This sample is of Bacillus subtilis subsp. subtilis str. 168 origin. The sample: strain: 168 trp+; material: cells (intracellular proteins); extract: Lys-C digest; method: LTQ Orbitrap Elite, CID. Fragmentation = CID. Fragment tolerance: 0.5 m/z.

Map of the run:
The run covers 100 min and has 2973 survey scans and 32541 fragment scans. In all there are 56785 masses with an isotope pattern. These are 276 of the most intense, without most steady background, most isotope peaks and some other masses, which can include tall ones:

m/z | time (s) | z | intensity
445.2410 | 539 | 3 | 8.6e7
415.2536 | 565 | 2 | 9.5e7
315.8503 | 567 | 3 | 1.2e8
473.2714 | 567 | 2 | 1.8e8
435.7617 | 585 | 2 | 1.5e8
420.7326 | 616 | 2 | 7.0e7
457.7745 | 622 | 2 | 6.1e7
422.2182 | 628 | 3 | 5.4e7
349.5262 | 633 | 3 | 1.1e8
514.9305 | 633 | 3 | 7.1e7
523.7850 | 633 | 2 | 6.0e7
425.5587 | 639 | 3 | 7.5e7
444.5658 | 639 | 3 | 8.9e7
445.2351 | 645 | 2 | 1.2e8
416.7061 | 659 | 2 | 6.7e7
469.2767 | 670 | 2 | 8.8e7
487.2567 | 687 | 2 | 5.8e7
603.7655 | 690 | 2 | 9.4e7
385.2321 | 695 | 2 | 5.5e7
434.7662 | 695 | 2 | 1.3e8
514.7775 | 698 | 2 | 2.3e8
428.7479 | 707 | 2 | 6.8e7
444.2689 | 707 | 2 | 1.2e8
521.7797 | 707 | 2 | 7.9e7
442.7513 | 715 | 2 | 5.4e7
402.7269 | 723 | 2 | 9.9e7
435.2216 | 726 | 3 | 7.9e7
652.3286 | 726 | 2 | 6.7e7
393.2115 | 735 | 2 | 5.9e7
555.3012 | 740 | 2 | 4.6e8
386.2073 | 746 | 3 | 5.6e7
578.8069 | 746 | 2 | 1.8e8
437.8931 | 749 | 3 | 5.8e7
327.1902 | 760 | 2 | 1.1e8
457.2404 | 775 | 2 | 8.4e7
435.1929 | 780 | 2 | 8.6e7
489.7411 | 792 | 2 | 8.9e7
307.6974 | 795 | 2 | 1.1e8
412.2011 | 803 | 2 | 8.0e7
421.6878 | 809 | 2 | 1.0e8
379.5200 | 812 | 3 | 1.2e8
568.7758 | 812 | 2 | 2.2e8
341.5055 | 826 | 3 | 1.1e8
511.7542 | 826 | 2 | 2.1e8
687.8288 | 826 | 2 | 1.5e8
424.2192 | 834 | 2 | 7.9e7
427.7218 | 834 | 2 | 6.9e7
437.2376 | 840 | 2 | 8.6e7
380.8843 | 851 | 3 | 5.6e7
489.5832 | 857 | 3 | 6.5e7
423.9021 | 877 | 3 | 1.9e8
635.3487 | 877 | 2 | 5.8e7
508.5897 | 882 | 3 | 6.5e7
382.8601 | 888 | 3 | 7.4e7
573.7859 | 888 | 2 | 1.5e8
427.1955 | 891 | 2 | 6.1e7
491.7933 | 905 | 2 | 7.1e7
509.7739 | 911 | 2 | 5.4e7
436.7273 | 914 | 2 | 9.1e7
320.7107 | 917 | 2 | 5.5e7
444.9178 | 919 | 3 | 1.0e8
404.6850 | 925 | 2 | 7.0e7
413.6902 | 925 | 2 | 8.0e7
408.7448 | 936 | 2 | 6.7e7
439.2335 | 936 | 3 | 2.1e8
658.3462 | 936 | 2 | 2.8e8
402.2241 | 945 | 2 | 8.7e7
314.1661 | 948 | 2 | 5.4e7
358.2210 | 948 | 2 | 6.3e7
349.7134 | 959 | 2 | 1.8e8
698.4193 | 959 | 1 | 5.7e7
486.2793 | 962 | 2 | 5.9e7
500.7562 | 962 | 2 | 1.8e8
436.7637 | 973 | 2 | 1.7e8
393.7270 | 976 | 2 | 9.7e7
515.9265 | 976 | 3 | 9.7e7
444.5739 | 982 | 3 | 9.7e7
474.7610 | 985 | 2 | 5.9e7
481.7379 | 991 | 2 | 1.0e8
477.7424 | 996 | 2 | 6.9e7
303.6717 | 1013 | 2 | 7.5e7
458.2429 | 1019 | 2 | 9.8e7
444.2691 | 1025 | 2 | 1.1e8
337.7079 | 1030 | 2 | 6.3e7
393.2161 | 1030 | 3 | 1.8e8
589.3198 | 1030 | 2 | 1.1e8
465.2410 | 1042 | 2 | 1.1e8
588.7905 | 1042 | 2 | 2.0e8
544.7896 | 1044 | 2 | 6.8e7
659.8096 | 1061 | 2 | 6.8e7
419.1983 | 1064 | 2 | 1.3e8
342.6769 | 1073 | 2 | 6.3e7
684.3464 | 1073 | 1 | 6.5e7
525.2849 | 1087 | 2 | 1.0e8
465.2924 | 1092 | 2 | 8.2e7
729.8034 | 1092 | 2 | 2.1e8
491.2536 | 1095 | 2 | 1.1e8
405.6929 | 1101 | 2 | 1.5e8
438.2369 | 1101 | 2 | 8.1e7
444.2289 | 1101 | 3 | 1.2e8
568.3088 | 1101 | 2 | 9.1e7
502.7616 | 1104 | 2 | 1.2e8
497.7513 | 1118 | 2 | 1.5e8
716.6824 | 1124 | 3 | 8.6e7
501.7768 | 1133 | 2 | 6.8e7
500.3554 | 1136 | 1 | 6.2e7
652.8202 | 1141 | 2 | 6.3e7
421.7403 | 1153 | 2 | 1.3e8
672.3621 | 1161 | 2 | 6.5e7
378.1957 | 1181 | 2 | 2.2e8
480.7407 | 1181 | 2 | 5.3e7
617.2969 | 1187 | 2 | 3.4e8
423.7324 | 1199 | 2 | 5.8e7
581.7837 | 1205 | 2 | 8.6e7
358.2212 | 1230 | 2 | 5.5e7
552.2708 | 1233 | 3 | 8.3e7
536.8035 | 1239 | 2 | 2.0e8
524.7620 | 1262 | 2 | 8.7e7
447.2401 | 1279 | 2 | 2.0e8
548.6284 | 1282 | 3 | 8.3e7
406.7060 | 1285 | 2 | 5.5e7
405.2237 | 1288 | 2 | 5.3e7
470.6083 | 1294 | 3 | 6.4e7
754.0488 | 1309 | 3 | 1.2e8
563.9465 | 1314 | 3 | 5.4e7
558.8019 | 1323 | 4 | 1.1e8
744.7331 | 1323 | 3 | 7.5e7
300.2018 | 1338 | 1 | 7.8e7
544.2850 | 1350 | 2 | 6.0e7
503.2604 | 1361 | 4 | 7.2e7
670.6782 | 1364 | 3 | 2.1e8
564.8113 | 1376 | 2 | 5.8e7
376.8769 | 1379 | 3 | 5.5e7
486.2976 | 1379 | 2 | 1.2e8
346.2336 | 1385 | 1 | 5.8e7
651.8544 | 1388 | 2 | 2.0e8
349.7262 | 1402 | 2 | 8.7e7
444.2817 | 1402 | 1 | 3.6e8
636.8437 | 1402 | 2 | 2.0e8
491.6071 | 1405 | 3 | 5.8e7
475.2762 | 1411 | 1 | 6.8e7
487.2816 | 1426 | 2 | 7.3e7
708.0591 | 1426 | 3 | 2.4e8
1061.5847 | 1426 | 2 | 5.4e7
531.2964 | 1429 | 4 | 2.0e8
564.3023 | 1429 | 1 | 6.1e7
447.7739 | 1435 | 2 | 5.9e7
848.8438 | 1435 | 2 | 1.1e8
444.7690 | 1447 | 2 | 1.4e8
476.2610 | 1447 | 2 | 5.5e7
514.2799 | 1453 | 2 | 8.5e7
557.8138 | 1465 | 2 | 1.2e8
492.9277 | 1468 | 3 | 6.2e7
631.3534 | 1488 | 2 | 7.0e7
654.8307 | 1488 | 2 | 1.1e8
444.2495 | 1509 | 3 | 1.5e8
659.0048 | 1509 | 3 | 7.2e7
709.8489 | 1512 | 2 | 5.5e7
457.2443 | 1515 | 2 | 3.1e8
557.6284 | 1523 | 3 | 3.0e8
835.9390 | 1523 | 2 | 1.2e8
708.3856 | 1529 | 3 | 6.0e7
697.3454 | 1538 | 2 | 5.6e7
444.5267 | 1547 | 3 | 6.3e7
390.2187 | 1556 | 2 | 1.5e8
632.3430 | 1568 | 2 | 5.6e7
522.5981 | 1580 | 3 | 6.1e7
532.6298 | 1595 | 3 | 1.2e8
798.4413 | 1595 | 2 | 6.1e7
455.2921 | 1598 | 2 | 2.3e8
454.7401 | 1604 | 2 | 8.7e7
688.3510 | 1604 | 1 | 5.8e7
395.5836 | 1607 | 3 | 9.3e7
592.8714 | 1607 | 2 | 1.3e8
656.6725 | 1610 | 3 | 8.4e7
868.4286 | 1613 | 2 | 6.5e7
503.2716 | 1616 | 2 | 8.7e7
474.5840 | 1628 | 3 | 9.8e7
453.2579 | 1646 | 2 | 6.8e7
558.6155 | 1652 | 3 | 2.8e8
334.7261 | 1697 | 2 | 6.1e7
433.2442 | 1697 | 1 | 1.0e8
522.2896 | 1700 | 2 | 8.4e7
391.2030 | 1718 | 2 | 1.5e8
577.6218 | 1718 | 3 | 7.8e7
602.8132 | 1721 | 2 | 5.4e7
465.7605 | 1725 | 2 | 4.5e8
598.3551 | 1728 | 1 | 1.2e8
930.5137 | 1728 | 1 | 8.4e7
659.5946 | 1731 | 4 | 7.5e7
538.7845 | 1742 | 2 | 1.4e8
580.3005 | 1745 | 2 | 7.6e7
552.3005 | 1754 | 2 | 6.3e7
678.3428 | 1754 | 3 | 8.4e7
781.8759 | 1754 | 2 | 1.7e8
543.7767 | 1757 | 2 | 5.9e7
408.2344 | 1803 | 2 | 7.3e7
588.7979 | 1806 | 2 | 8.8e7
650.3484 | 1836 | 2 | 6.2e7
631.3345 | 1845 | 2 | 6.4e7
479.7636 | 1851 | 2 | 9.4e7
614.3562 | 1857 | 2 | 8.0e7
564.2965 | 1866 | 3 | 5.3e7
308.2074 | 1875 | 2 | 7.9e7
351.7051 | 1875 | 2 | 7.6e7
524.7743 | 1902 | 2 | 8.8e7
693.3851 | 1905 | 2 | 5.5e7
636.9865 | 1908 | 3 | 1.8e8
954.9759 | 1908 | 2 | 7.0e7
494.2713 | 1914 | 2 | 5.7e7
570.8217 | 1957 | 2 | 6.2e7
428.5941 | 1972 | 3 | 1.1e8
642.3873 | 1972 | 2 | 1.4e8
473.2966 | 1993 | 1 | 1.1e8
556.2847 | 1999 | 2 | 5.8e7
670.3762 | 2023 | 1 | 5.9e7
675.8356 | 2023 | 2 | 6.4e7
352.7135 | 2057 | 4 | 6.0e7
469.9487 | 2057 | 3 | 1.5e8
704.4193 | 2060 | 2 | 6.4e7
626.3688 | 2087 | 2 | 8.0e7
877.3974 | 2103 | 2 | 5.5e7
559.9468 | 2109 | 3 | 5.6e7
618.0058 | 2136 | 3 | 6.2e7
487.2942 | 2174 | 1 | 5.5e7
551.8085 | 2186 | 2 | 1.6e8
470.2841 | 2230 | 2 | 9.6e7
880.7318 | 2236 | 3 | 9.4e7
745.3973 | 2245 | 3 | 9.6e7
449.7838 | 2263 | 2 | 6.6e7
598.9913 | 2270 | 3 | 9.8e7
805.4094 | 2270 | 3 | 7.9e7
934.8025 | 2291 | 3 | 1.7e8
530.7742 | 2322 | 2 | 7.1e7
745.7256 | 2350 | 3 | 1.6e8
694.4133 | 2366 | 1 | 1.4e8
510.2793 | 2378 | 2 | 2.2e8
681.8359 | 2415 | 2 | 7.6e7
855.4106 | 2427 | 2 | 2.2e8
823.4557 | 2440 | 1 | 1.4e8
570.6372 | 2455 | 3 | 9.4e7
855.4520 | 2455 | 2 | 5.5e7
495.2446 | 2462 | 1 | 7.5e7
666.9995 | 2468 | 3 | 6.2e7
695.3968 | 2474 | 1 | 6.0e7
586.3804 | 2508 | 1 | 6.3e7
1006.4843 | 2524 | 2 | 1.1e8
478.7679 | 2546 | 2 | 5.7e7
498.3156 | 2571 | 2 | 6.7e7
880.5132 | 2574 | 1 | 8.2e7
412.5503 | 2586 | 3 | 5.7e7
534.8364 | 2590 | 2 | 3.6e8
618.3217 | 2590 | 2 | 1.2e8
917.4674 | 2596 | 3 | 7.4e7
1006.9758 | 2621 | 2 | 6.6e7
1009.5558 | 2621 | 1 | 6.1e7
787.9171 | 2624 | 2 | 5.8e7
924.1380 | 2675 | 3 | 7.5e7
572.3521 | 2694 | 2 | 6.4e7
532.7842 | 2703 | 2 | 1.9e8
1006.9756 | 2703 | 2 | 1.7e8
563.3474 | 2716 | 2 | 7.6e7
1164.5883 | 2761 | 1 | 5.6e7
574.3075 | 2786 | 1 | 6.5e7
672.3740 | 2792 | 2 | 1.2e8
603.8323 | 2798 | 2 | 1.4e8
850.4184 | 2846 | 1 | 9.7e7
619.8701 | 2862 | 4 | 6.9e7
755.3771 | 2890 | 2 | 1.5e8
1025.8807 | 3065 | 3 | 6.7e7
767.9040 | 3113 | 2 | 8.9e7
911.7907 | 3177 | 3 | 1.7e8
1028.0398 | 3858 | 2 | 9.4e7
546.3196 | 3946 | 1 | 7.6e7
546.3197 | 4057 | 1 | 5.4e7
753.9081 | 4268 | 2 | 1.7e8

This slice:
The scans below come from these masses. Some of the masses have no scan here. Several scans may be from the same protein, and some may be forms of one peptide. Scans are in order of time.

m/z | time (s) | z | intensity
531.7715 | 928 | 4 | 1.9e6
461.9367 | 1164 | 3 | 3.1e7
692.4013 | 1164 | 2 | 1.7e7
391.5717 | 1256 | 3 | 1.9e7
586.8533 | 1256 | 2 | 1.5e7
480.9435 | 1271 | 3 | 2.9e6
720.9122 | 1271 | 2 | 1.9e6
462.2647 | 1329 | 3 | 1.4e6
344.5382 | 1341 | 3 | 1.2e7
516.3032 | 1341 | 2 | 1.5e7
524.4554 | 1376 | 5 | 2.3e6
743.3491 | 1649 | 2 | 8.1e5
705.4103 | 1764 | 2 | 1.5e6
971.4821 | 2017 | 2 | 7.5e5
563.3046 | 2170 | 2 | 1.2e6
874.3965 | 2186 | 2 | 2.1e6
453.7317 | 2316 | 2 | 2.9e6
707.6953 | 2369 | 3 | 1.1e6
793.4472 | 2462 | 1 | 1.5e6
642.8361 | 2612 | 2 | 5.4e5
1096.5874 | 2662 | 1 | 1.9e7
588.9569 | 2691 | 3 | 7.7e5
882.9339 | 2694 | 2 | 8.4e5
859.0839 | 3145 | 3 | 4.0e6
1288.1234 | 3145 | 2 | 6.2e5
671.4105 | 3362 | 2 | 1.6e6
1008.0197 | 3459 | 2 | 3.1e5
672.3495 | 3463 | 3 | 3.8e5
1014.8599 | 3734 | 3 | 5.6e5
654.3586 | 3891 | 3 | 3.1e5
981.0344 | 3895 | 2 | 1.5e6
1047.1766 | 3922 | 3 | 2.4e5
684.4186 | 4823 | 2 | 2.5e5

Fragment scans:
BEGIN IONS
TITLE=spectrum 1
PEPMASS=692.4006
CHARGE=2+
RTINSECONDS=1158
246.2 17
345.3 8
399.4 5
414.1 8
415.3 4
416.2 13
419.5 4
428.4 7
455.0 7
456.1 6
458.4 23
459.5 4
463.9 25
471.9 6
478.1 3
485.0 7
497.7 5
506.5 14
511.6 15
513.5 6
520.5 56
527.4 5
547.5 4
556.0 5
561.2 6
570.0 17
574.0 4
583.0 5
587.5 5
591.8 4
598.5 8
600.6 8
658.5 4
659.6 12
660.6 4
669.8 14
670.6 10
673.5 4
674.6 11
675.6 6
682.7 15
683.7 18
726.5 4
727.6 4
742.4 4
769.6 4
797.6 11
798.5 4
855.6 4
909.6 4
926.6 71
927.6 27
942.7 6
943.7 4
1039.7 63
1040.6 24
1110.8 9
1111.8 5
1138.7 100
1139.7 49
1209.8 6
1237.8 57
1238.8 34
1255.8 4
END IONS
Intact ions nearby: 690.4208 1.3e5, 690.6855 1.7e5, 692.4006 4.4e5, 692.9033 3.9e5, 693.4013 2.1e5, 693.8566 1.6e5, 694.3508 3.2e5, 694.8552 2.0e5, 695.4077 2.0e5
Assignments: y2 246.2, y3 345.3, y4 458.4, y4 13C 459.5, b8++ 463.9, y8++ 471.9, b9++ 520.5, b10++ 570.0, y5 587.5, b5 598.5, y10++ 600.6, y6 658.5, prec-H2O++ 683.7, b6 726.5, b7 797.6, b7 13C 798.5, b8-NH3 909.6, b8 926.6, b8 13C 927.6, y8 942.7, y8 13C 943.7, b9 1039.7, b9 13C 1040.6, a10 1110.8, b10 1138.7, b10 13C 1139.7, a11 1209.8, b11 1237.8, b11 13C 1238.8
Best hit: ALQERQAELVVK [very high, 99%]

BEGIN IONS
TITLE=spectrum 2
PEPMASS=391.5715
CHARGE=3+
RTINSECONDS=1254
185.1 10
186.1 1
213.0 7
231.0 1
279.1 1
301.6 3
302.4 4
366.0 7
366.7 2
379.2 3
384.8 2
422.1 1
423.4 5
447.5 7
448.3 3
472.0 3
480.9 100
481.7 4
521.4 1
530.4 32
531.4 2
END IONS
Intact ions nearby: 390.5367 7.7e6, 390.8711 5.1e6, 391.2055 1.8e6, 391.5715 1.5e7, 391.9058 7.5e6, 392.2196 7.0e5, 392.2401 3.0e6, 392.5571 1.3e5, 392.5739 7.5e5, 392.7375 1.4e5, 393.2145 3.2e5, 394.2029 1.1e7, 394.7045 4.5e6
Assignments: a2 185.1, b2 213.0, y7++ 423.4, y8++ 480.9, y9++ 530.4
Best hit: IVDTLNRTLK [high, 90%]

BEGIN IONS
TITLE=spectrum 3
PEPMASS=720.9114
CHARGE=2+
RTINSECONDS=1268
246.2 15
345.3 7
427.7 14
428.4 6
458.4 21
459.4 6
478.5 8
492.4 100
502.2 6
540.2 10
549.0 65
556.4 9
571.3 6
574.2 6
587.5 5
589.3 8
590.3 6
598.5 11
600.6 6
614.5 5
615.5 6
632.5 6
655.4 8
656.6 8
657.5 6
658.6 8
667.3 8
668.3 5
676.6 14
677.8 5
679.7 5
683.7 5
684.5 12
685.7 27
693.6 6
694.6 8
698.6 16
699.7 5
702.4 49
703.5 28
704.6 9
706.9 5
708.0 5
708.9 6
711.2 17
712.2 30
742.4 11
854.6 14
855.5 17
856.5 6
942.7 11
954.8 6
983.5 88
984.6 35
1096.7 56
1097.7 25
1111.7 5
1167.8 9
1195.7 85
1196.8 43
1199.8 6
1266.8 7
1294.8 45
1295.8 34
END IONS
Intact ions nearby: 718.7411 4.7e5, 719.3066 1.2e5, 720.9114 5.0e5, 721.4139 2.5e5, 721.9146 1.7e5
Relative to scan 1, this peptide measures about 57.02 Da heavier. Recurring here: scan 1's y2, y3, y4, y5, y6, y8 and y10++. Moved by the same mass, divided by the ion's charge: scan 1's b5 to 655.4, b7 to 854.6, b8 to 983.5, b8++ to 492.4, b9 to 1096.7.
Assignments: y2 246.2, y3 345.3, b7++ 427.7, y4 458.4, y4 13C 459.4, b8++ 492.4, b9++ 549.0, y5 587.5, b10++ 598.5, y10++ 600.6, b5 655.4, y6 658.6, prec-H2O++ 712.2, b7 854.6, y8 942.7, b8 983.5, b8 13C 984.6, b9 1096.7, b9 13C 1097.7, b10 1195.7, b10 13C 1196.8, y10 1199.8, a11 1266.8, b11 1294.8, b11 13C 1295.8
Best hit: [Carbamidomethyl]-ALQERQAELVVK [low, 55%]; ALQE[Carbamidomethyl]RQAELVVK [very low, 10%]; something unlisted [very low, 35%]

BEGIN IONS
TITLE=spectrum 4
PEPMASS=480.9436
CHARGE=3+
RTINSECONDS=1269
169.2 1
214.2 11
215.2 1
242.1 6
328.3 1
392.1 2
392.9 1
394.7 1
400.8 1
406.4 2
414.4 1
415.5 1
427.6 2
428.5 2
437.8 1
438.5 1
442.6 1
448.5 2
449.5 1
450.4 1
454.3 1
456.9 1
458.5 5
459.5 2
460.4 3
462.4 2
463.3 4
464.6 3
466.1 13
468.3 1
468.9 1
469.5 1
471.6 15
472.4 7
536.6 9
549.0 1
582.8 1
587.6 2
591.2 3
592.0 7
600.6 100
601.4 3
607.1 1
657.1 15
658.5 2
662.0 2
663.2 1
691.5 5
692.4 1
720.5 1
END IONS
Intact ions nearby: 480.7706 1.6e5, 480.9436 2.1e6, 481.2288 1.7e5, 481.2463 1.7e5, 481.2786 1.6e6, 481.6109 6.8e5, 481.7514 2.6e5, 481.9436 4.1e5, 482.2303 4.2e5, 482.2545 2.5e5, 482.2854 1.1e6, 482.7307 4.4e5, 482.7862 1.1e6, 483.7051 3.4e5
Against scan 1, this peptide measures about 57.02 Da heavier. The peaks in common include scan 1's y4, y8++ and y10++.
Assignments: a2 214.2, b2 242.1, y4 458.5, y4 13C 459.5, y8++ 471.6, y9++ 536.6, y10++ 600.6, y11++ 657.1
Best hit: [Carbamidomethyl]-ALQERQAELVVK [high, 85%]; something unlisted [very low, 15%]

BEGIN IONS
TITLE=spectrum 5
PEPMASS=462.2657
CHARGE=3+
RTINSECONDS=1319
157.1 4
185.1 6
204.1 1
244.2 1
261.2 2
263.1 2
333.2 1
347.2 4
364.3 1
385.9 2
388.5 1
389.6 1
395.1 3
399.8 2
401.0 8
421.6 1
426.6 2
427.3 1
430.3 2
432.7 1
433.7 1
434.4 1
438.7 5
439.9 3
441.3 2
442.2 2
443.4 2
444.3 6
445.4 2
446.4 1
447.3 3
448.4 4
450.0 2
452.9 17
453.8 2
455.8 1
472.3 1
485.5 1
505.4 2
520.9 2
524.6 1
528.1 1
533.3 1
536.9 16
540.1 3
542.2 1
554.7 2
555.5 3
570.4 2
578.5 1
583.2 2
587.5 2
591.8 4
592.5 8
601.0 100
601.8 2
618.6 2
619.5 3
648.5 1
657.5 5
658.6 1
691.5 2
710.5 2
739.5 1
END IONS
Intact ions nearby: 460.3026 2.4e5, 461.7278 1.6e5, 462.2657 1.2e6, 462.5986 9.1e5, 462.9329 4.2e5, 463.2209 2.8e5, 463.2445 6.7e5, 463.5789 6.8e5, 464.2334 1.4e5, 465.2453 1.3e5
Against scan 4, the neutral mass is about 56.03 Da lighter. The peaks in common include that scan's y9++, y10++ and y11++.
Assignments: b2 185.1, y10+++ 401.0, y9++ 536.9, y5 587.5, y10++ 601.0, y11++ 657.5
Best hit: ALQERQ[Deamidated]AELVVK [high, 95%]

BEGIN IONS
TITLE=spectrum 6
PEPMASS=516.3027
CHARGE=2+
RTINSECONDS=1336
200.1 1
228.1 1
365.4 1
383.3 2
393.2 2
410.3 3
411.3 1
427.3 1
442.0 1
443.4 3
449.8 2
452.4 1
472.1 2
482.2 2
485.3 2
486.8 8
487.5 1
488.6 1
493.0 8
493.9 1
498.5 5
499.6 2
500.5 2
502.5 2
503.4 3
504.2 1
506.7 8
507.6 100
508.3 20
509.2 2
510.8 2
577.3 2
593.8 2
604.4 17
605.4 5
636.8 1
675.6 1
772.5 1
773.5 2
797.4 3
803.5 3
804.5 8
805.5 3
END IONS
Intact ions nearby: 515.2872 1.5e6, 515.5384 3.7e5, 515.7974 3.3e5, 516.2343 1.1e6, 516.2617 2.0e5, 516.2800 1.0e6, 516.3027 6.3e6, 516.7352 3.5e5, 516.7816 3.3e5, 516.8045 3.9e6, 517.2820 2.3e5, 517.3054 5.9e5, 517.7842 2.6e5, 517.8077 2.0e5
Assignments: b4-H2O 410.3, prec-H2O++ 507.6, b5-NH3 508.3, b5-NH3 13C 509.2, y5 604.4, y5 13C 605.4, y7 804.5, y7 13C 805.5
Best hit: QVSIPGFRK [very high, 99%]

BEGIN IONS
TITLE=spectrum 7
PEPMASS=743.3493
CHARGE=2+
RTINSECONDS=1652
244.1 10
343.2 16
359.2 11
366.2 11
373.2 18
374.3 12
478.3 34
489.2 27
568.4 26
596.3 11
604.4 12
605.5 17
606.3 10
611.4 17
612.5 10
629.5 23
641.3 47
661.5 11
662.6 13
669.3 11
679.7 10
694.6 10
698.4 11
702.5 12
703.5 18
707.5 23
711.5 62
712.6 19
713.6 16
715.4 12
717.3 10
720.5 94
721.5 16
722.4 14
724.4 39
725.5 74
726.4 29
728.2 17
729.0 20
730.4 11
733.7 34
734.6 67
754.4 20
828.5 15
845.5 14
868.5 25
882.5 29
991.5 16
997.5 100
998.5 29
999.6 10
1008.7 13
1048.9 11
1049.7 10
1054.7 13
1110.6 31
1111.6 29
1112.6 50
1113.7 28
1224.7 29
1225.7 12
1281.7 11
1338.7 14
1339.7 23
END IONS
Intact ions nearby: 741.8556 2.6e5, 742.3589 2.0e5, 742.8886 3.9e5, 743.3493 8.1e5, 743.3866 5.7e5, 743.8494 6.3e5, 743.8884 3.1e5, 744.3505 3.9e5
Assignments: b2-H2O 244.1, b3-NH3 or y3-H2O 359.2, y4 478.3, b4 489.2, y5 641.3, prec-H2O++ 734.6, y6 754.4, b7-NH3 828.5, b7 845.5, y7 882.5, b8-NH3 991.5, y8 997.5, y8 13C 998.5, y9 1110.6, y10 1224.7, y10 13C 1225.7, y11 1338.7, b11 1339.7
Best hit: M[Oxidation]NNIDQLYTETK [very high, 99%]

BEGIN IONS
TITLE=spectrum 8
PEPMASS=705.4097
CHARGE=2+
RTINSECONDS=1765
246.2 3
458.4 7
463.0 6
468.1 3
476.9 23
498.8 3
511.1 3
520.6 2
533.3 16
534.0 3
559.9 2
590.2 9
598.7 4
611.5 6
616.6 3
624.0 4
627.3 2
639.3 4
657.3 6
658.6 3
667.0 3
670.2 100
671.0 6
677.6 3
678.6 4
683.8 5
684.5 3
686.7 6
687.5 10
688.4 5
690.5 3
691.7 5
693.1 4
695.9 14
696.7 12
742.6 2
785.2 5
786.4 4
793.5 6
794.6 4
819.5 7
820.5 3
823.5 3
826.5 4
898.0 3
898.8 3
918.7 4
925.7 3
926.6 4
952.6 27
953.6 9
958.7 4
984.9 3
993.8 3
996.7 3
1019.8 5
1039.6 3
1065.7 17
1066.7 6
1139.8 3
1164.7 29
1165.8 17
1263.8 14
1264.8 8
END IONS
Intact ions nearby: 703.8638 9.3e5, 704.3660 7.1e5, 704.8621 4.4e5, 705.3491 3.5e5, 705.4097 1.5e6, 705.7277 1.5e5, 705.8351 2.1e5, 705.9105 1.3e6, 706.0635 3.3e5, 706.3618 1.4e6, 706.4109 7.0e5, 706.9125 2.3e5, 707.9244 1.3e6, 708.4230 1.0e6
Compared with scan 1, this peptide measures about 26.02 Da heavier. Recurring here: scan 1's y2, y4 and y6. Moved by the same mass, divided by the ion's charge: scan 1's b7 to 823.5, b8 to 952.6, b8++ to 476.9, b9 to 1065.7, b9++ to 533.3.
Assignments: y2 246.2, y4 458.4, b8++ 476.9, b9++ 533.3, y6 658.6, b7 823.5, y8-NH3 925.7, b8 952.6, b8 13C 953.6, b9 1065.7, b9 13C 1066.7, b10 1164.7, b10 13C 1165.8, b11 1263.8, b11 13C 1264.8
Best hit: [Delta:H(2)C(2)]-ALQERQAELVVK [high, 85%]; something unlisted [very low, 15%]

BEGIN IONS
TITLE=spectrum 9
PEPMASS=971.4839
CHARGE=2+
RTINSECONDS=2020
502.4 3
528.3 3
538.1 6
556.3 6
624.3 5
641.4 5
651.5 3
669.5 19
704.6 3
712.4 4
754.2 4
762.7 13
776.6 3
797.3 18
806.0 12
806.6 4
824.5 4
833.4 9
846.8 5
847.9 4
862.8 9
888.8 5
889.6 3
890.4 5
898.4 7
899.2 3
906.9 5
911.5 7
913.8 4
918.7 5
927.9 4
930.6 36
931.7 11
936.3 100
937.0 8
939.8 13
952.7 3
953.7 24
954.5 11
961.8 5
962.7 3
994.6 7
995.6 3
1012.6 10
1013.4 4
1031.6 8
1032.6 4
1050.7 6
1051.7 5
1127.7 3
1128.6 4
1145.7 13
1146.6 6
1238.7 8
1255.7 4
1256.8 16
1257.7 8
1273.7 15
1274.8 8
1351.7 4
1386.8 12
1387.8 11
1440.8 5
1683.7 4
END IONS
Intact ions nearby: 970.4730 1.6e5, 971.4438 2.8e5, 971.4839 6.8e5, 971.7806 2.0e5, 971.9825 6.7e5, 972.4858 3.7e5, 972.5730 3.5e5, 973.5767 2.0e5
Assignments: y4 502.4, a5 528.3, b5 556.3, a6 641.4, b6-H2O 651.5, b6 669.5, y6 704.6, y13++ 762.7, b7 or y14-H2O++ 797.3, y14++ 806.0, y15++ 862.8, b8 911.5, y8 930.6, y8 13C 931.7, b9-H2O 994.6, b9 1012.6, b9 13C 1013.4, y9 1031.6, y9 13C 1032.6, y10-H2O 1127.7, y10-NH3 1128.6, y10 1145.7, y10 13C 1146.6, b11 1238.7, y11-H2O 1255.7, y11-NH3 1256.8, y11-NH3 13C 1257.7, y11 1273.7, y11 13C 1274.8, y12 1386.8, y12 13C 1387.8, b13 1440.8
Best hit: SMLSHIQNTPESDELLK [very high, 99%]

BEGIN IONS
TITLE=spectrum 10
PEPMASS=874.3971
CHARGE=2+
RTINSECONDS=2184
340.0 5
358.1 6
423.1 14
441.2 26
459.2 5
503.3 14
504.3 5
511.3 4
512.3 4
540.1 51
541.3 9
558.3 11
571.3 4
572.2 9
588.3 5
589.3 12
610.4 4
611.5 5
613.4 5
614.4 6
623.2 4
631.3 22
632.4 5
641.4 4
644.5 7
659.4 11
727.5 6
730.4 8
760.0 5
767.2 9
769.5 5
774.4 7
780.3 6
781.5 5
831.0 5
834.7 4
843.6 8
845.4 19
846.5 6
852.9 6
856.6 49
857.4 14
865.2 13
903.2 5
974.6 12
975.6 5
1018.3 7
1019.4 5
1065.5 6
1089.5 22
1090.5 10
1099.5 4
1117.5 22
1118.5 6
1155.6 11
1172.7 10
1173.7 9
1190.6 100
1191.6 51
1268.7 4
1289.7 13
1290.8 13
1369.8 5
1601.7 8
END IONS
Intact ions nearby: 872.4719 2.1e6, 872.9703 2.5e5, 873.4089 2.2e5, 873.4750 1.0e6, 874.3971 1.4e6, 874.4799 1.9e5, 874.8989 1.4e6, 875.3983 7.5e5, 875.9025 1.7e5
Assignments: b3 358.1, b4-H2O 441.2, b4 459.2, y4 503.3, y4 13C 504.3, b5-H2O 540.1, b5-H2O 13C 541.3, b5 558.3, y5-H2O 613.4, y5-NH3 614.4, y5 631.3, y5 13C 632.4, b6-H2O 641.4, b6 659.4, y6 730.4, b7 774.4, y7 845.4, y7 13C 846.5, y8 974.6, y8 13C 975.6, b9 1018.3, b9 13C 1019.4, y9 1089.5, y9 13C 1090.5, b10-H2O 1099.5, b10 1117.5, b10 13C 1118.5, y10-H2O 1172.7, y10-H2O 13C 1173.7, y10 1190.6, y10 13C 1191.6, y11 1289.7, y11 13C 1290.8, b14 1601.7
Best hit: [Delta:H(2)C(2)]-DDTTVTDEDVQNELK [high, 85%]; something unlisted [very low, 15%]

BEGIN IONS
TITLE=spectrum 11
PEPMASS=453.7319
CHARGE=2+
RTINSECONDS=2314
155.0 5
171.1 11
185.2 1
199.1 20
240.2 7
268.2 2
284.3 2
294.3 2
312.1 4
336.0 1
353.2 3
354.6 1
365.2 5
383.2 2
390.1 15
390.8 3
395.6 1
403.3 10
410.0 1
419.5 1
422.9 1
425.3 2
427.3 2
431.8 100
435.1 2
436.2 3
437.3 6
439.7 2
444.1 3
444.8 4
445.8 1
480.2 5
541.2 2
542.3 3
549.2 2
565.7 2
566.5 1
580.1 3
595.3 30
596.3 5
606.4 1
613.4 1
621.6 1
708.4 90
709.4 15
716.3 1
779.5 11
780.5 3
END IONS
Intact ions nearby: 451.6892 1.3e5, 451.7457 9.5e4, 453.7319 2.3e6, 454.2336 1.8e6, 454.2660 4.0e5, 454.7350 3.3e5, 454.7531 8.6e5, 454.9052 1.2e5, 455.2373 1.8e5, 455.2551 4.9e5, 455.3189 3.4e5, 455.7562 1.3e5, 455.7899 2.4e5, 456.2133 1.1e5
Assignments: a2 171.1, b2 199.1, a3 284.3, b3 312.1, y3 365.2, y7++ 390.1, prec-H2O++ 444.8, y4 480.2, b5 542.3, y5 595.3, y6 708.4, y6 13C 709.4, y7 779.5, y7 13C 780.5
Best hit: [Delta:H(2)C(2)]-TALDDAFK [moderate, 70%]; something unlisted [very low, 30%]

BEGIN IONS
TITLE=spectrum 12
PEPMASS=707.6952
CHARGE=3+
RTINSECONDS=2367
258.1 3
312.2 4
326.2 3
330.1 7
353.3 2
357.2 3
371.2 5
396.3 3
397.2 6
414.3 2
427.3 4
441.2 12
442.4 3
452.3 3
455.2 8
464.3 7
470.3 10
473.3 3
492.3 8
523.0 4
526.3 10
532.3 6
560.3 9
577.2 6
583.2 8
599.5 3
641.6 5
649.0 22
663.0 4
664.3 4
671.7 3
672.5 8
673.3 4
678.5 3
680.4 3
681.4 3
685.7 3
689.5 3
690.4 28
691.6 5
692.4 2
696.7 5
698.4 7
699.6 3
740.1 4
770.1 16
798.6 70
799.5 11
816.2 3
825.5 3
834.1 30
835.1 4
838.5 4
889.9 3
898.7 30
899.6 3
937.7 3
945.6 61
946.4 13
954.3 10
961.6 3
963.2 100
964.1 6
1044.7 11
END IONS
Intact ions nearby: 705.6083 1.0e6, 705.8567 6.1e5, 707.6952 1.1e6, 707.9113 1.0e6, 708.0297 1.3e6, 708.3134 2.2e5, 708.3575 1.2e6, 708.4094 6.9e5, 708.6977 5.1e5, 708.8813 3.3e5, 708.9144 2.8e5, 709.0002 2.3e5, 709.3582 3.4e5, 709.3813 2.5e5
Assignments: b3 326.2, y3-H2O 357.2, b4 455.2, b5 526.3, b11-H2O++ or b11-NH3++ 560.3, b6 583.2, y11++ 649.0, y13++ 770.1, y14++ 798.6, b8 825.5, y15++ 834.1, y16++ 898.7, y17-H2O++ or y17-NH3++ 954.3, y17++ 963.2
Best hit: [Delta:H(2)C(2)]-AVEEAGIEPVDRPEIDVEK [low, 40%]; something unlisted [low, 60%]

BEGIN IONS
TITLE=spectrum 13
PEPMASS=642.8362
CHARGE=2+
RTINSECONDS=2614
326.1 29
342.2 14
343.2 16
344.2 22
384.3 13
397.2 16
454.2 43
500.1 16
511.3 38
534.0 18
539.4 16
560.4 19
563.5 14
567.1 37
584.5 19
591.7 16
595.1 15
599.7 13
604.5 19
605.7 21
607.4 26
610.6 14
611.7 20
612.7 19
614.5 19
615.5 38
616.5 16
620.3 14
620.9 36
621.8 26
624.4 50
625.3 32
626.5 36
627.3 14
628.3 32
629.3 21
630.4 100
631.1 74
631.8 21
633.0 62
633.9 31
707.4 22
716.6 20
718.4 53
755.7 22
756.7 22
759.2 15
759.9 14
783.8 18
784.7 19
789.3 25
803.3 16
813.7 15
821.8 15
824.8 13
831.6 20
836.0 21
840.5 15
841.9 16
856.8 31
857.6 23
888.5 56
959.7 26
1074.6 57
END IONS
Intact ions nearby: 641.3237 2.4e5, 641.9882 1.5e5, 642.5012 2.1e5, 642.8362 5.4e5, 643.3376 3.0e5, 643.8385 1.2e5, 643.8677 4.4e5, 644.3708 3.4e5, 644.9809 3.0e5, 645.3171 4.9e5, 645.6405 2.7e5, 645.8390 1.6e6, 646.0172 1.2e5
Assignments: b3 326.1, b4 397.2, b5 454.2, b6 567.1, b7-H2O 620.3, y6 718.4, y7 831.6, y8 888.5, y9 959.7, y10 1074.6
Best hit: [Delta:H(2)C(2)]-LADAGLAEEELK [low, 40%]; something unlisted [low, 60%]

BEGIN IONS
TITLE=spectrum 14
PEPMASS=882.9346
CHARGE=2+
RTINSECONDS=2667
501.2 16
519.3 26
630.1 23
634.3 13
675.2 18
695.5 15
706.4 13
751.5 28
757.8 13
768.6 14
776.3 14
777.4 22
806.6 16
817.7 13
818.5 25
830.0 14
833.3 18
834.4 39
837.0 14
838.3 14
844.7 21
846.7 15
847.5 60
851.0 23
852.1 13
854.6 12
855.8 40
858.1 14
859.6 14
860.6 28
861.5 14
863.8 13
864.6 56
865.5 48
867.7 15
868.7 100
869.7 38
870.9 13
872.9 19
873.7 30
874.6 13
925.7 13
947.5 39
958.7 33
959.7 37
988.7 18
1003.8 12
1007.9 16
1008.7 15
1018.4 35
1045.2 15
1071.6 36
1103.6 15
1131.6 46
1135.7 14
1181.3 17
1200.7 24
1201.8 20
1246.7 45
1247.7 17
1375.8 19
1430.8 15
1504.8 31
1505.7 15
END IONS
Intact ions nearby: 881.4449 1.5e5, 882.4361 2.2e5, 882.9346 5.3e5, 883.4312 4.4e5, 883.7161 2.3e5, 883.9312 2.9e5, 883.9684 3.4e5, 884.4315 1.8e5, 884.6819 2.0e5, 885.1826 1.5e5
Assignments: y4-H2O 501.2, y4 519.3, y5 634.3, b6 777.4, y7 818.5, b7 834.4, prec-H2O++ 873.7, b8 947.5, b9 1018.4, a10 1103.6, b10 1131.6, y10 1135.7, b11 1246.7, b11 13C 1247.7, b12 1375.8, b13 1504.8, b13 13C 1505.7
Best hit: RDNLMFGLALDEENK [very high, 99%]

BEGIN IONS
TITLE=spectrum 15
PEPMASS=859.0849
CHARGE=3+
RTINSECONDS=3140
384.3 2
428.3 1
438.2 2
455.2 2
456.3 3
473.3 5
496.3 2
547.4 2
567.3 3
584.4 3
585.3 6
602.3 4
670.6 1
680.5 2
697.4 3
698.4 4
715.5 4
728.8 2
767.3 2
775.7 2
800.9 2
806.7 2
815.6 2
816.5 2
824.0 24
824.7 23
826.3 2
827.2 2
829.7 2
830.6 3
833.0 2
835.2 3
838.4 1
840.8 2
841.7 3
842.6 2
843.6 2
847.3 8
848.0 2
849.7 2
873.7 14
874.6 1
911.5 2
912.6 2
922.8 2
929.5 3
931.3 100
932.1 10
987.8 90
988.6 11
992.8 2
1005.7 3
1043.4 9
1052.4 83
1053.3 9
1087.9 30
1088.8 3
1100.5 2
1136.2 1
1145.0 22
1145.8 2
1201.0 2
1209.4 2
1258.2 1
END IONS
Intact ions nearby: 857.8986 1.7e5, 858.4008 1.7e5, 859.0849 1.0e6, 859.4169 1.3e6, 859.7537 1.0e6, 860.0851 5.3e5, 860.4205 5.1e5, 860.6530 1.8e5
Assignments: b5-H2O 455.2, b5-NH3 456.3, b5 473.3, b6-H2O 584.4, b6-NH3 585.3, b6 602.3, b7-H2O 697.4, b7-NH3 698.4, b7 715.5, y14++ 824.0, b8 830.6, y15++ 873.7, b9 929.5, y16++ 931.3, y17++ 987.8, y8 1005.7, y18-H2O++ 1043.4, y18++ 1052.4, y19++ 1087.9, y20++ 1145.0, y21++ 1209.4
Best hit: ASENAEIDVPQAMVDTELDRMLK [very high, 99%]

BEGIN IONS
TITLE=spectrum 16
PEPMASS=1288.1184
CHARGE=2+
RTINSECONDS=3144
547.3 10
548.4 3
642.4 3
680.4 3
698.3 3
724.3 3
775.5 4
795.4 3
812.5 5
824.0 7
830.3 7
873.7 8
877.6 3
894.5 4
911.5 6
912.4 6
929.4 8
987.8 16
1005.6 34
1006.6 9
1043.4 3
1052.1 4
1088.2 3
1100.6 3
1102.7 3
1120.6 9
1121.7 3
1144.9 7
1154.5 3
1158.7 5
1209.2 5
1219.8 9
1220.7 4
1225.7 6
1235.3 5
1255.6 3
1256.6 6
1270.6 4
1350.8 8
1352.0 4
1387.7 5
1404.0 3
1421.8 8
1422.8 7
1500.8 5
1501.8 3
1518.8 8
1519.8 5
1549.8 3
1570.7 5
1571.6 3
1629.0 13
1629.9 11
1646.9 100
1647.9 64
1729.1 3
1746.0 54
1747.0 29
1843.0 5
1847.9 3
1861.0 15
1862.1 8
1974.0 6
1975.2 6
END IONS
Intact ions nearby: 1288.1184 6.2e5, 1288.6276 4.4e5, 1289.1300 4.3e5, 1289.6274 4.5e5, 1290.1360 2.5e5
The same neutral mass as scan 15, at another charge and at about the same time. The peaks in common include that scan's b9, y8, y14++, y15++, y17++, y18++, y20++ and y21++.
Assignments: y4 547.3, y4 13C 548.4, b7-NH3 698.3, y6 775.5, b8-H2O 812.5, y14++ 824.0, b8 830.3, y15++ 873.7, b9-H2O 911.5, b9 929.4, y17++ 987.8, y8 1005.6, y8 13C 1006.6, y18++ 1052.1, y9-H2O 1102.7, y9 1120.6, y9 13C 1121.7, y20++ 1144.9, b11 1154.5, y21++ 1209.2, y10 1219.8, y10 13C 1220.7, b12 1225.7, y11 1350.8, y11 13C 1352.0, y12 1421.8, y12 13C 1422.8, y13 1549.8, b15 1570.7, b15 13C 1571.6, y14-H2O 1629.0, y14-H2O 13C 1629.9, y14 1646.9, y14 13C 1647.9, y15 1746.0, y15 13C 1747.0, y16-H2O 1843.0, y16 1861.0, y16 13C 1862.1, y17 1974.0
Best hit: ASENAEIDVPQAMVDTELDRMLK [very high, 99%]

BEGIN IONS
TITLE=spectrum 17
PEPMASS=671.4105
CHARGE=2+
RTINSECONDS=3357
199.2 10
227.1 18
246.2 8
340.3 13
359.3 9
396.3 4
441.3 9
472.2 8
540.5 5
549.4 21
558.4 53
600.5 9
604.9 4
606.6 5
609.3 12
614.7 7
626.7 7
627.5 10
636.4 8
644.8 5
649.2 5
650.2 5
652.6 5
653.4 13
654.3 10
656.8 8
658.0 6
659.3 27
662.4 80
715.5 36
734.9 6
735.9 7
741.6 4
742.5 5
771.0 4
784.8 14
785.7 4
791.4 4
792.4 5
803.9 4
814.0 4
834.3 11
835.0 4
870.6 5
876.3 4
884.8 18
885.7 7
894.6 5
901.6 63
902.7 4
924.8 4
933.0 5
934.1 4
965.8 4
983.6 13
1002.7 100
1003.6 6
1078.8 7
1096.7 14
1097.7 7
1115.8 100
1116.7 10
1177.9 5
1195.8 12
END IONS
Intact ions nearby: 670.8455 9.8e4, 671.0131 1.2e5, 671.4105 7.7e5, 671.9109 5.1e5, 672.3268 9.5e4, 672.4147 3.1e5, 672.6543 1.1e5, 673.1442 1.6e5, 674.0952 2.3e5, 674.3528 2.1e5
Assignments: a2 199.2, b2 227.1, y2 246.2, b3 340.3, y3 359.3, b4 441.3, y9-H2O++ 549.4, y9++ 558.4, y5 600.5, b5 627.5, prec-H2O++ 662.4, y6 715.5, b6 742.5, b7 870.6, y7 901.6, y7 13C 902.7, b8-H2O 965.8, b8 983.6, y8 1002.7, y8 13C 1003.6, b9-H2O 1078.8, b9 1096.7, y9 1115.8, y9 13C 1116.7, b10-H2O 1177.9, b10 1195.8
Best hit: LILTWDQLIVK [very high, 99%]

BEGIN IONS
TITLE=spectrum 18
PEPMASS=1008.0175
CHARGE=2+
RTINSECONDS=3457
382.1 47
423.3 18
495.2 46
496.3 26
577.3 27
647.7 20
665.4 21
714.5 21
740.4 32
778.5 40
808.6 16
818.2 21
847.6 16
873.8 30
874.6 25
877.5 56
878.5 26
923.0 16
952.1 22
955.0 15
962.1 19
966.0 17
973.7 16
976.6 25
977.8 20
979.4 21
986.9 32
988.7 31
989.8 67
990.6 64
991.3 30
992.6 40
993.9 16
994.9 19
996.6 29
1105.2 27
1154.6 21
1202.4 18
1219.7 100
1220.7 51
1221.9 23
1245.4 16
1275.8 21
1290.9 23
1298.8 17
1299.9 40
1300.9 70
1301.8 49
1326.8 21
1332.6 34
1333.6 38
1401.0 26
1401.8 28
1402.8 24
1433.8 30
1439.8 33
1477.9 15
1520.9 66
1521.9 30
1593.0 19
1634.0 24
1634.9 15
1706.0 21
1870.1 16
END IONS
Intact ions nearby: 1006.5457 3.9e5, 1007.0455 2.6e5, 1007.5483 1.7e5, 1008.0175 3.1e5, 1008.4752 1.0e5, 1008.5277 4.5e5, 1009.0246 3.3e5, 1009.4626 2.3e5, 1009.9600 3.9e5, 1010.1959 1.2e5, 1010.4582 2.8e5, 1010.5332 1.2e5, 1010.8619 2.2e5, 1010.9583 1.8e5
Assignments: b3 382.1, y3 423.3, b4 495.2, b6-H2O 665.4, y6 740.4, b7-H2O 778.5, y14-H2O++ 808.6, y15++ 873.8, y7 877.5, y7 13C 878.5, b9-NH3 992.6, y10 1219.7, y10 13C 1220.7, b11 1275.8, y11 1332.6, y12 1433.8, b13 1477.9, y13 1520.9, y13 13C 1521.9, b14 1593.0, y14 1634.0, y14 13C 1634.9, b15 1706.0
Best hit: [Delta:H(2)C(2)]-IEILSTINVEHSDDLYK [high, 85%]; something unlisted [very low, 15%]

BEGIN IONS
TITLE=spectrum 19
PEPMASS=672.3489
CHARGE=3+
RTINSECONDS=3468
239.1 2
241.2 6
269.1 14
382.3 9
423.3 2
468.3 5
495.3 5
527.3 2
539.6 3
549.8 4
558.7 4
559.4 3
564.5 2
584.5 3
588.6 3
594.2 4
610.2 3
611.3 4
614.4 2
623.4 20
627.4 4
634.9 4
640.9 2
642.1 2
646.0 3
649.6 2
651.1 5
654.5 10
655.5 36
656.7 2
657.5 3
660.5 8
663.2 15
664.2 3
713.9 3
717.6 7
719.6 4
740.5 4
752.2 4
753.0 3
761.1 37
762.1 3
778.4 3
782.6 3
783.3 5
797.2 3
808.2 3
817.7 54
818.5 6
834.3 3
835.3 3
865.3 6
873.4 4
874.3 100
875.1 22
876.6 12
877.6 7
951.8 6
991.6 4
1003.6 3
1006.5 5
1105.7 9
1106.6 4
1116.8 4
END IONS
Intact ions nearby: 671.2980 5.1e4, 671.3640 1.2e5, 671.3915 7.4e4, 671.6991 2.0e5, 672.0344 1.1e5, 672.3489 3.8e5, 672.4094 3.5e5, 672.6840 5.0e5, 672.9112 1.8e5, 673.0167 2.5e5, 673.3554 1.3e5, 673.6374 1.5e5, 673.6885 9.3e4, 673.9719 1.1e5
Same neutral mass as scan 18, in a different charge state and at about the same time. Shared peaks include scan 18's b3, b4, y3, y6 and y15++.
Assignments: a2 241.2, b2 269.1, b3 382.3, y3 423.3, b4 495.3, a6 655.5, y6 740.5, y13++ 761.1, y14++ 817.7, y15++ 874.3, b9-H2O 991.6, y8 1006.5, y9 1105.7, y9 13C 1106.6
Best hit: [Delta:H(2)C(2)]-IEILSTINVEHSDDLYK [moderate, 75%]; something unlisted [very low, 25%]

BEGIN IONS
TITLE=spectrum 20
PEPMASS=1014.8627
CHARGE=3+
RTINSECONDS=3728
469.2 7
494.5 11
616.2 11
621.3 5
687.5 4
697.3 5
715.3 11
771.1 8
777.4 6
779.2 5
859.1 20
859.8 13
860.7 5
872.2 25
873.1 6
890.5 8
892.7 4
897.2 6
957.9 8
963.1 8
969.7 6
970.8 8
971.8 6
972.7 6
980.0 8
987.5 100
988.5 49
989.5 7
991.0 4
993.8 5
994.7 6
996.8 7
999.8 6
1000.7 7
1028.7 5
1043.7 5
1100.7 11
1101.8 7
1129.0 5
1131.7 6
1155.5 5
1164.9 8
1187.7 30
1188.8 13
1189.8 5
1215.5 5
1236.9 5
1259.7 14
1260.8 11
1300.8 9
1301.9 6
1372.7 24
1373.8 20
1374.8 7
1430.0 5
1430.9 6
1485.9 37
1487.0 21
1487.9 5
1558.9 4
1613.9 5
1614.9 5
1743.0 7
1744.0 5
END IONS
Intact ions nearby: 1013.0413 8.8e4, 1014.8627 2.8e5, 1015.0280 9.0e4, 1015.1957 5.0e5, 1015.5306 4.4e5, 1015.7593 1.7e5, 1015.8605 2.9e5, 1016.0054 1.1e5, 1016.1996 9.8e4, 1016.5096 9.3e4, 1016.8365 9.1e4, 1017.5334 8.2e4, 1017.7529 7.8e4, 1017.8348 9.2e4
Assignments: b4 469.2, y8++ 494.5, b5 616.2, b6-H2O 697.3, b6 715.3, y6 777.4, y22+++ 859.1, b15++ 872.2, y7 890.5, y15++ 892.7, b17-H2O++ 963.1, y8-H2O 969.7, y8 987.5, y8 13C 988.5, y17++ 1000.7, b18++ 1028.7, b9 1043.7, y9 1100.7, y9 13C 1101.8, y20++ 1164.9, y10 1187.7, y10 13C 1188.8, b11 1259.7, b11 13C 1260.8, y11 1300.8, y11 13C 1301.9, b12 1372.7, b12 13C 1373.8, b13 1485.9, b13 13C 1487.0, b14 1613.9, b14 13C 1614.9, b15 1743.0, b15 13C 1744.0
Best hit: [Gln->pyro-Glu]-QIEDFVATRSELIQEISLPLSEEERK [very high, 99%]

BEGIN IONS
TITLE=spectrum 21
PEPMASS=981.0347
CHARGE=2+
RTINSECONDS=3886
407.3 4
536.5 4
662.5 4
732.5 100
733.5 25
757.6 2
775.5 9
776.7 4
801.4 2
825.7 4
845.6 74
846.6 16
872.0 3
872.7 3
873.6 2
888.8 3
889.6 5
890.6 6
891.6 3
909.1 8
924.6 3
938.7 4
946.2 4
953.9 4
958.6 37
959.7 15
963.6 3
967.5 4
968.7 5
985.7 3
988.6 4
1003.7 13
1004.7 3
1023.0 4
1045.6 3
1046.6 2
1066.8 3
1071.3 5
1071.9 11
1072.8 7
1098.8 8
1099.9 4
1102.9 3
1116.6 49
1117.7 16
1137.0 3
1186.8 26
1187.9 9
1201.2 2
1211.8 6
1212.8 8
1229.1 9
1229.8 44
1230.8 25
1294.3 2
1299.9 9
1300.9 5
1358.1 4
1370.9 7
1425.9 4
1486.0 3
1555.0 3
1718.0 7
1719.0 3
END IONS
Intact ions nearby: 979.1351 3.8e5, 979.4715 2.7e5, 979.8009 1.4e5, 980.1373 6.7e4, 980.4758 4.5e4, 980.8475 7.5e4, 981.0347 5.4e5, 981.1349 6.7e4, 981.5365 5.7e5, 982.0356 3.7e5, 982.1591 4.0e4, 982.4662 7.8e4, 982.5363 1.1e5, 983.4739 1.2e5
Assignments: y3 407.3, b6 662.5, y6 732.5, y6 13C 733.5, b7-H2O 757.6, b7 775.5, b7 13C 776.7, y7 845.6, y7 13C 846.6, b8 890.6, b8 13C 891.6, y8 958.6, y8 13C 959.7, b9-H2O 985.7, b9 1003.7, b9 13C 1004.7, y9 1071.9, y9 13C 1072.8, b10-H2O 1098.8, b10-H2O 13C 1099.9, b10 1116.6, b10 13C 1117.7, y10 1186.8, y10 13C 1187.9, b11-H2O 1211.8, b11-NH3 1212.8, b11 1229.8, b11 13C 1230.8, y11 1299.9, y11 13C 1300.9, y12 1370.9, b13 1425.9, y13 1486.0, b14 1555.0, b15 1718.0, b15 13C 1719.0
Best hit: ALYQDALDILLPVEYPK [very high, 99%]

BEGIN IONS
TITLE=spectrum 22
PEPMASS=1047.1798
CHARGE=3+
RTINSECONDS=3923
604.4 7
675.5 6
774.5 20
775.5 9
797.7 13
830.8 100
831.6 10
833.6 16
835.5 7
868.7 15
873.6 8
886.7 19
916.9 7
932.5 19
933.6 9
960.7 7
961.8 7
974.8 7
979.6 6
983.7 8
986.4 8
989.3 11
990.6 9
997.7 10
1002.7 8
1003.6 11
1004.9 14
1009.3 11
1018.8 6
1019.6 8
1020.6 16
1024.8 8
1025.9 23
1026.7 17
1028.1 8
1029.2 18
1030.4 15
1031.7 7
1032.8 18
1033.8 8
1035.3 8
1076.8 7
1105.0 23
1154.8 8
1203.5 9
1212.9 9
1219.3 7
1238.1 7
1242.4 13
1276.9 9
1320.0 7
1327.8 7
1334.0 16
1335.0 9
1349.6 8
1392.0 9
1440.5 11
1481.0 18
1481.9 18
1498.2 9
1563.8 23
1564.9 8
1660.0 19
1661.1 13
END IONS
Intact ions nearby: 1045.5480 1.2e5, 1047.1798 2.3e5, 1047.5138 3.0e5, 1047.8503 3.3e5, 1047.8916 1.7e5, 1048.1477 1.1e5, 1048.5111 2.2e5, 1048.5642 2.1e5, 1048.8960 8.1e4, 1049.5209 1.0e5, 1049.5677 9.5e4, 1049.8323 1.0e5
Assignments: y6 604.4, y8 774.5, y8 13C 775.5, y16++ 830.8, b7 833.6, y9 873.6, b8 932.5, b8 13C 933.6, y18++ 960.7, y20++ 1032.8, y22++ 1105.0, b23-H2O++ or b12-NH3 1203.5, b14 1481.0, b14 13C 1481.9, y16 1660.0, y16 13C 1661.1
Best hit: [Delta:H(2)C(2)]-AENYSLEVGSGSFIPGFEDQLVGLEAGAEK [very low, 35%]; something unlisted [moderate, 65%]

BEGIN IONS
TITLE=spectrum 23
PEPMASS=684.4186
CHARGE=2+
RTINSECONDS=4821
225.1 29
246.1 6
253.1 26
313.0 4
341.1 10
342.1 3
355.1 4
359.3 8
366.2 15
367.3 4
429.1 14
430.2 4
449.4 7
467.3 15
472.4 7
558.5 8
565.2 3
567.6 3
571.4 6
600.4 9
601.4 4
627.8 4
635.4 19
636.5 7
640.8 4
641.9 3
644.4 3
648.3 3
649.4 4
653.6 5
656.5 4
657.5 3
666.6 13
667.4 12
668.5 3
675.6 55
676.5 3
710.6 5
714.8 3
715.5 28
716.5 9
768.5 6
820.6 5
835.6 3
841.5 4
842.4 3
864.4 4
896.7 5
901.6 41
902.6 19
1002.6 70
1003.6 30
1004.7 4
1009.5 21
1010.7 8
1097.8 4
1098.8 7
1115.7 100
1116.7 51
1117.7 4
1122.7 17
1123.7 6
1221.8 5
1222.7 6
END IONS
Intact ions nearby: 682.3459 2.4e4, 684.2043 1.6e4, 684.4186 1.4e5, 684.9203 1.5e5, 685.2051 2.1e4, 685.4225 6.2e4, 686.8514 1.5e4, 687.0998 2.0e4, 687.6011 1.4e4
Relative to scan 17, this peptide measures about 26.02 Da heavier. Recurring here: scan 17's y2, y3, y5, y6, y7, y8, y9 and y9++. Moved by the same mass: scan 17's b2 to 253.1, b3 to 366.2, b4 to 467.3, b5 to 653.6, b6 to 768.5.
Assignments: a2 225.1, y2 246.1, b2 253.1, y3-H2O 341.1, y3 359.3, b3 366.2, b3 13C 367.3, b4-H2O 449.4, b4 467.3, y4 472.4, y9++ 558.5, y5 600.4, y5 13C 601.4, b5-H2O 635.4, b5-H2O 13C 636.5, b5 653.6, prec-H2O++ 675.6, y6 715.5, y6 13C 716.5, b6 768.5, b7 896.7, y7 901.6, y7 13C 902.6, y8 1002.6, y8 13C 1003.6, b8 1009.5, b8 13C 1010.7, y9-NH3 1098.8, y9 1115.7, y9 13C 1116.7, b9 1122.7, b9 13C 1123.7, b10 1221.8
Best hit: [Delta:H(2)C(2)]-LILTWDQLIVK [moderate, 75%]; something unlisted [very low, 25%]

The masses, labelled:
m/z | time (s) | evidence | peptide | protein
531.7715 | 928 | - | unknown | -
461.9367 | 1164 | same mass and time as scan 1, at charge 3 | ALQERQAELVVK | tig
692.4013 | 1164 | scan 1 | ALQERQAELVVK | tig
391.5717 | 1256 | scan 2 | IVDTLNRTLK | ypmA
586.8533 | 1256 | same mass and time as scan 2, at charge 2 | IVDTLNRTLK | ypmA
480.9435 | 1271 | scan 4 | [Carbamidomethyl]-ALQERQAELVVK | tig
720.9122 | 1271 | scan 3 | [Carbamidomethyl]-ALQERQAELVVK (uncertain) | tig, if the peptide is right
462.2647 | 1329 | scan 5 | ALQERQ[Deamidated]AELVVK | tig
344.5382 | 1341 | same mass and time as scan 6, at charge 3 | QVSIPGFRK | tig
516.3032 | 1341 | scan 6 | QVSIPGFRK | tig
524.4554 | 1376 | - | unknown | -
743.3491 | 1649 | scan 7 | M[Oxidation]NNIDQLYTETK | fliT
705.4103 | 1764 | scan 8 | [Delta:H(2)C(2)]-ALQERQAELVVK | tig
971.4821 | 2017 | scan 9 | SMLSHIQNTPESDELLK | fliT
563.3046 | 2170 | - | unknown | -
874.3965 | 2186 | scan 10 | [Delta:H(2)C(2)]-DDTTVTDEDVQNELK | tig
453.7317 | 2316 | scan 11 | [Delta:H(2)C(2)]-TALDDAFK (uncertain) | tig, if the peptide is right
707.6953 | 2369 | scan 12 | [Delta:H(2)C(2)]-AVEEAGIEPVDRPEIDVEK (only a guess) | tig, if the peptide is right
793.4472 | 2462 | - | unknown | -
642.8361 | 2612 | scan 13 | [Delta:H(2)C(2)]-LADAGLAEEELK (only a guess) | comEB, if the peptide is right
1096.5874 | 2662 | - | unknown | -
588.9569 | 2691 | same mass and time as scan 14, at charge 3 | RDNLMFGLALDEENK | ypmA
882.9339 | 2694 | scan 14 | RDNLMFGLALDEENK | ypmA
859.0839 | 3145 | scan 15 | ASENAEIDVPQAMVDTELDRMLK | tig
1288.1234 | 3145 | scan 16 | ASENAEIDVPQAMVDTELDRMLK | tig
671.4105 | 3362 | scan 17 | LILTWDQLIVK | fliT
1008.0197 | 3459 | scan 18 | [Delta:H(2)C(2)]-IEILSTINVEHSDDLYK | ypmA
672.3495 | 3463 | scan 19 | [Delta:H(2)C(2)]-IEILSTINVEHSDDLYK (uncertain) | ypmA, if the peptide is right
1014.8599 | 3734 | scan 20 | [Gln->pyro-Glu]-QIEDFVATRSELIQEISLPLSEEERK | fliT
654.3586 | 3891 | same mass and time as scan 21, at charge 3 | ALYQDALDILLPVEYPK | tig
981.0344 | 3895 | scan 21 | ALYQDALDILLPVEYPK | tig
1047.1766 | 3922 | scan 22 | [Delta:H(2)C(2)]-AENYSLEVGSGSFIPGFEDQLVGLEAGAEK (only a guess) | tig, if the peptide is right
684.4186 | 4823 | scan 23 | [Delta:H(2)C(2)]-LILTWDQLIVK (uncertain) | fliT, if the peptide is right

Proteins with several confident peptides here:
- Scans 1, 4, 5, 6, 8, 10, 15, 16 and 21: 5 peptides of Trigger factor (tig, P80698). These scans cover residues 38-46, 62-78, 129-155 and 296-318 of its 424 residues. Scans 3, 11, 12 and 22 may belong here too.
- Scans 2, 14 and 18: 3 peptides of Uncharacterized protein YpmA (ypmA, P54395). These scans cover residues 5-46 of its 56 residues. Scan 19 may belong here too.
- Scans 7, 9, 17 and 20: 4 peptides of Flagellar protein FliT (fliT, P39740). These scans cover residues 1-55 and 59-69 of its 113 residues. Scan 23 may belong here too.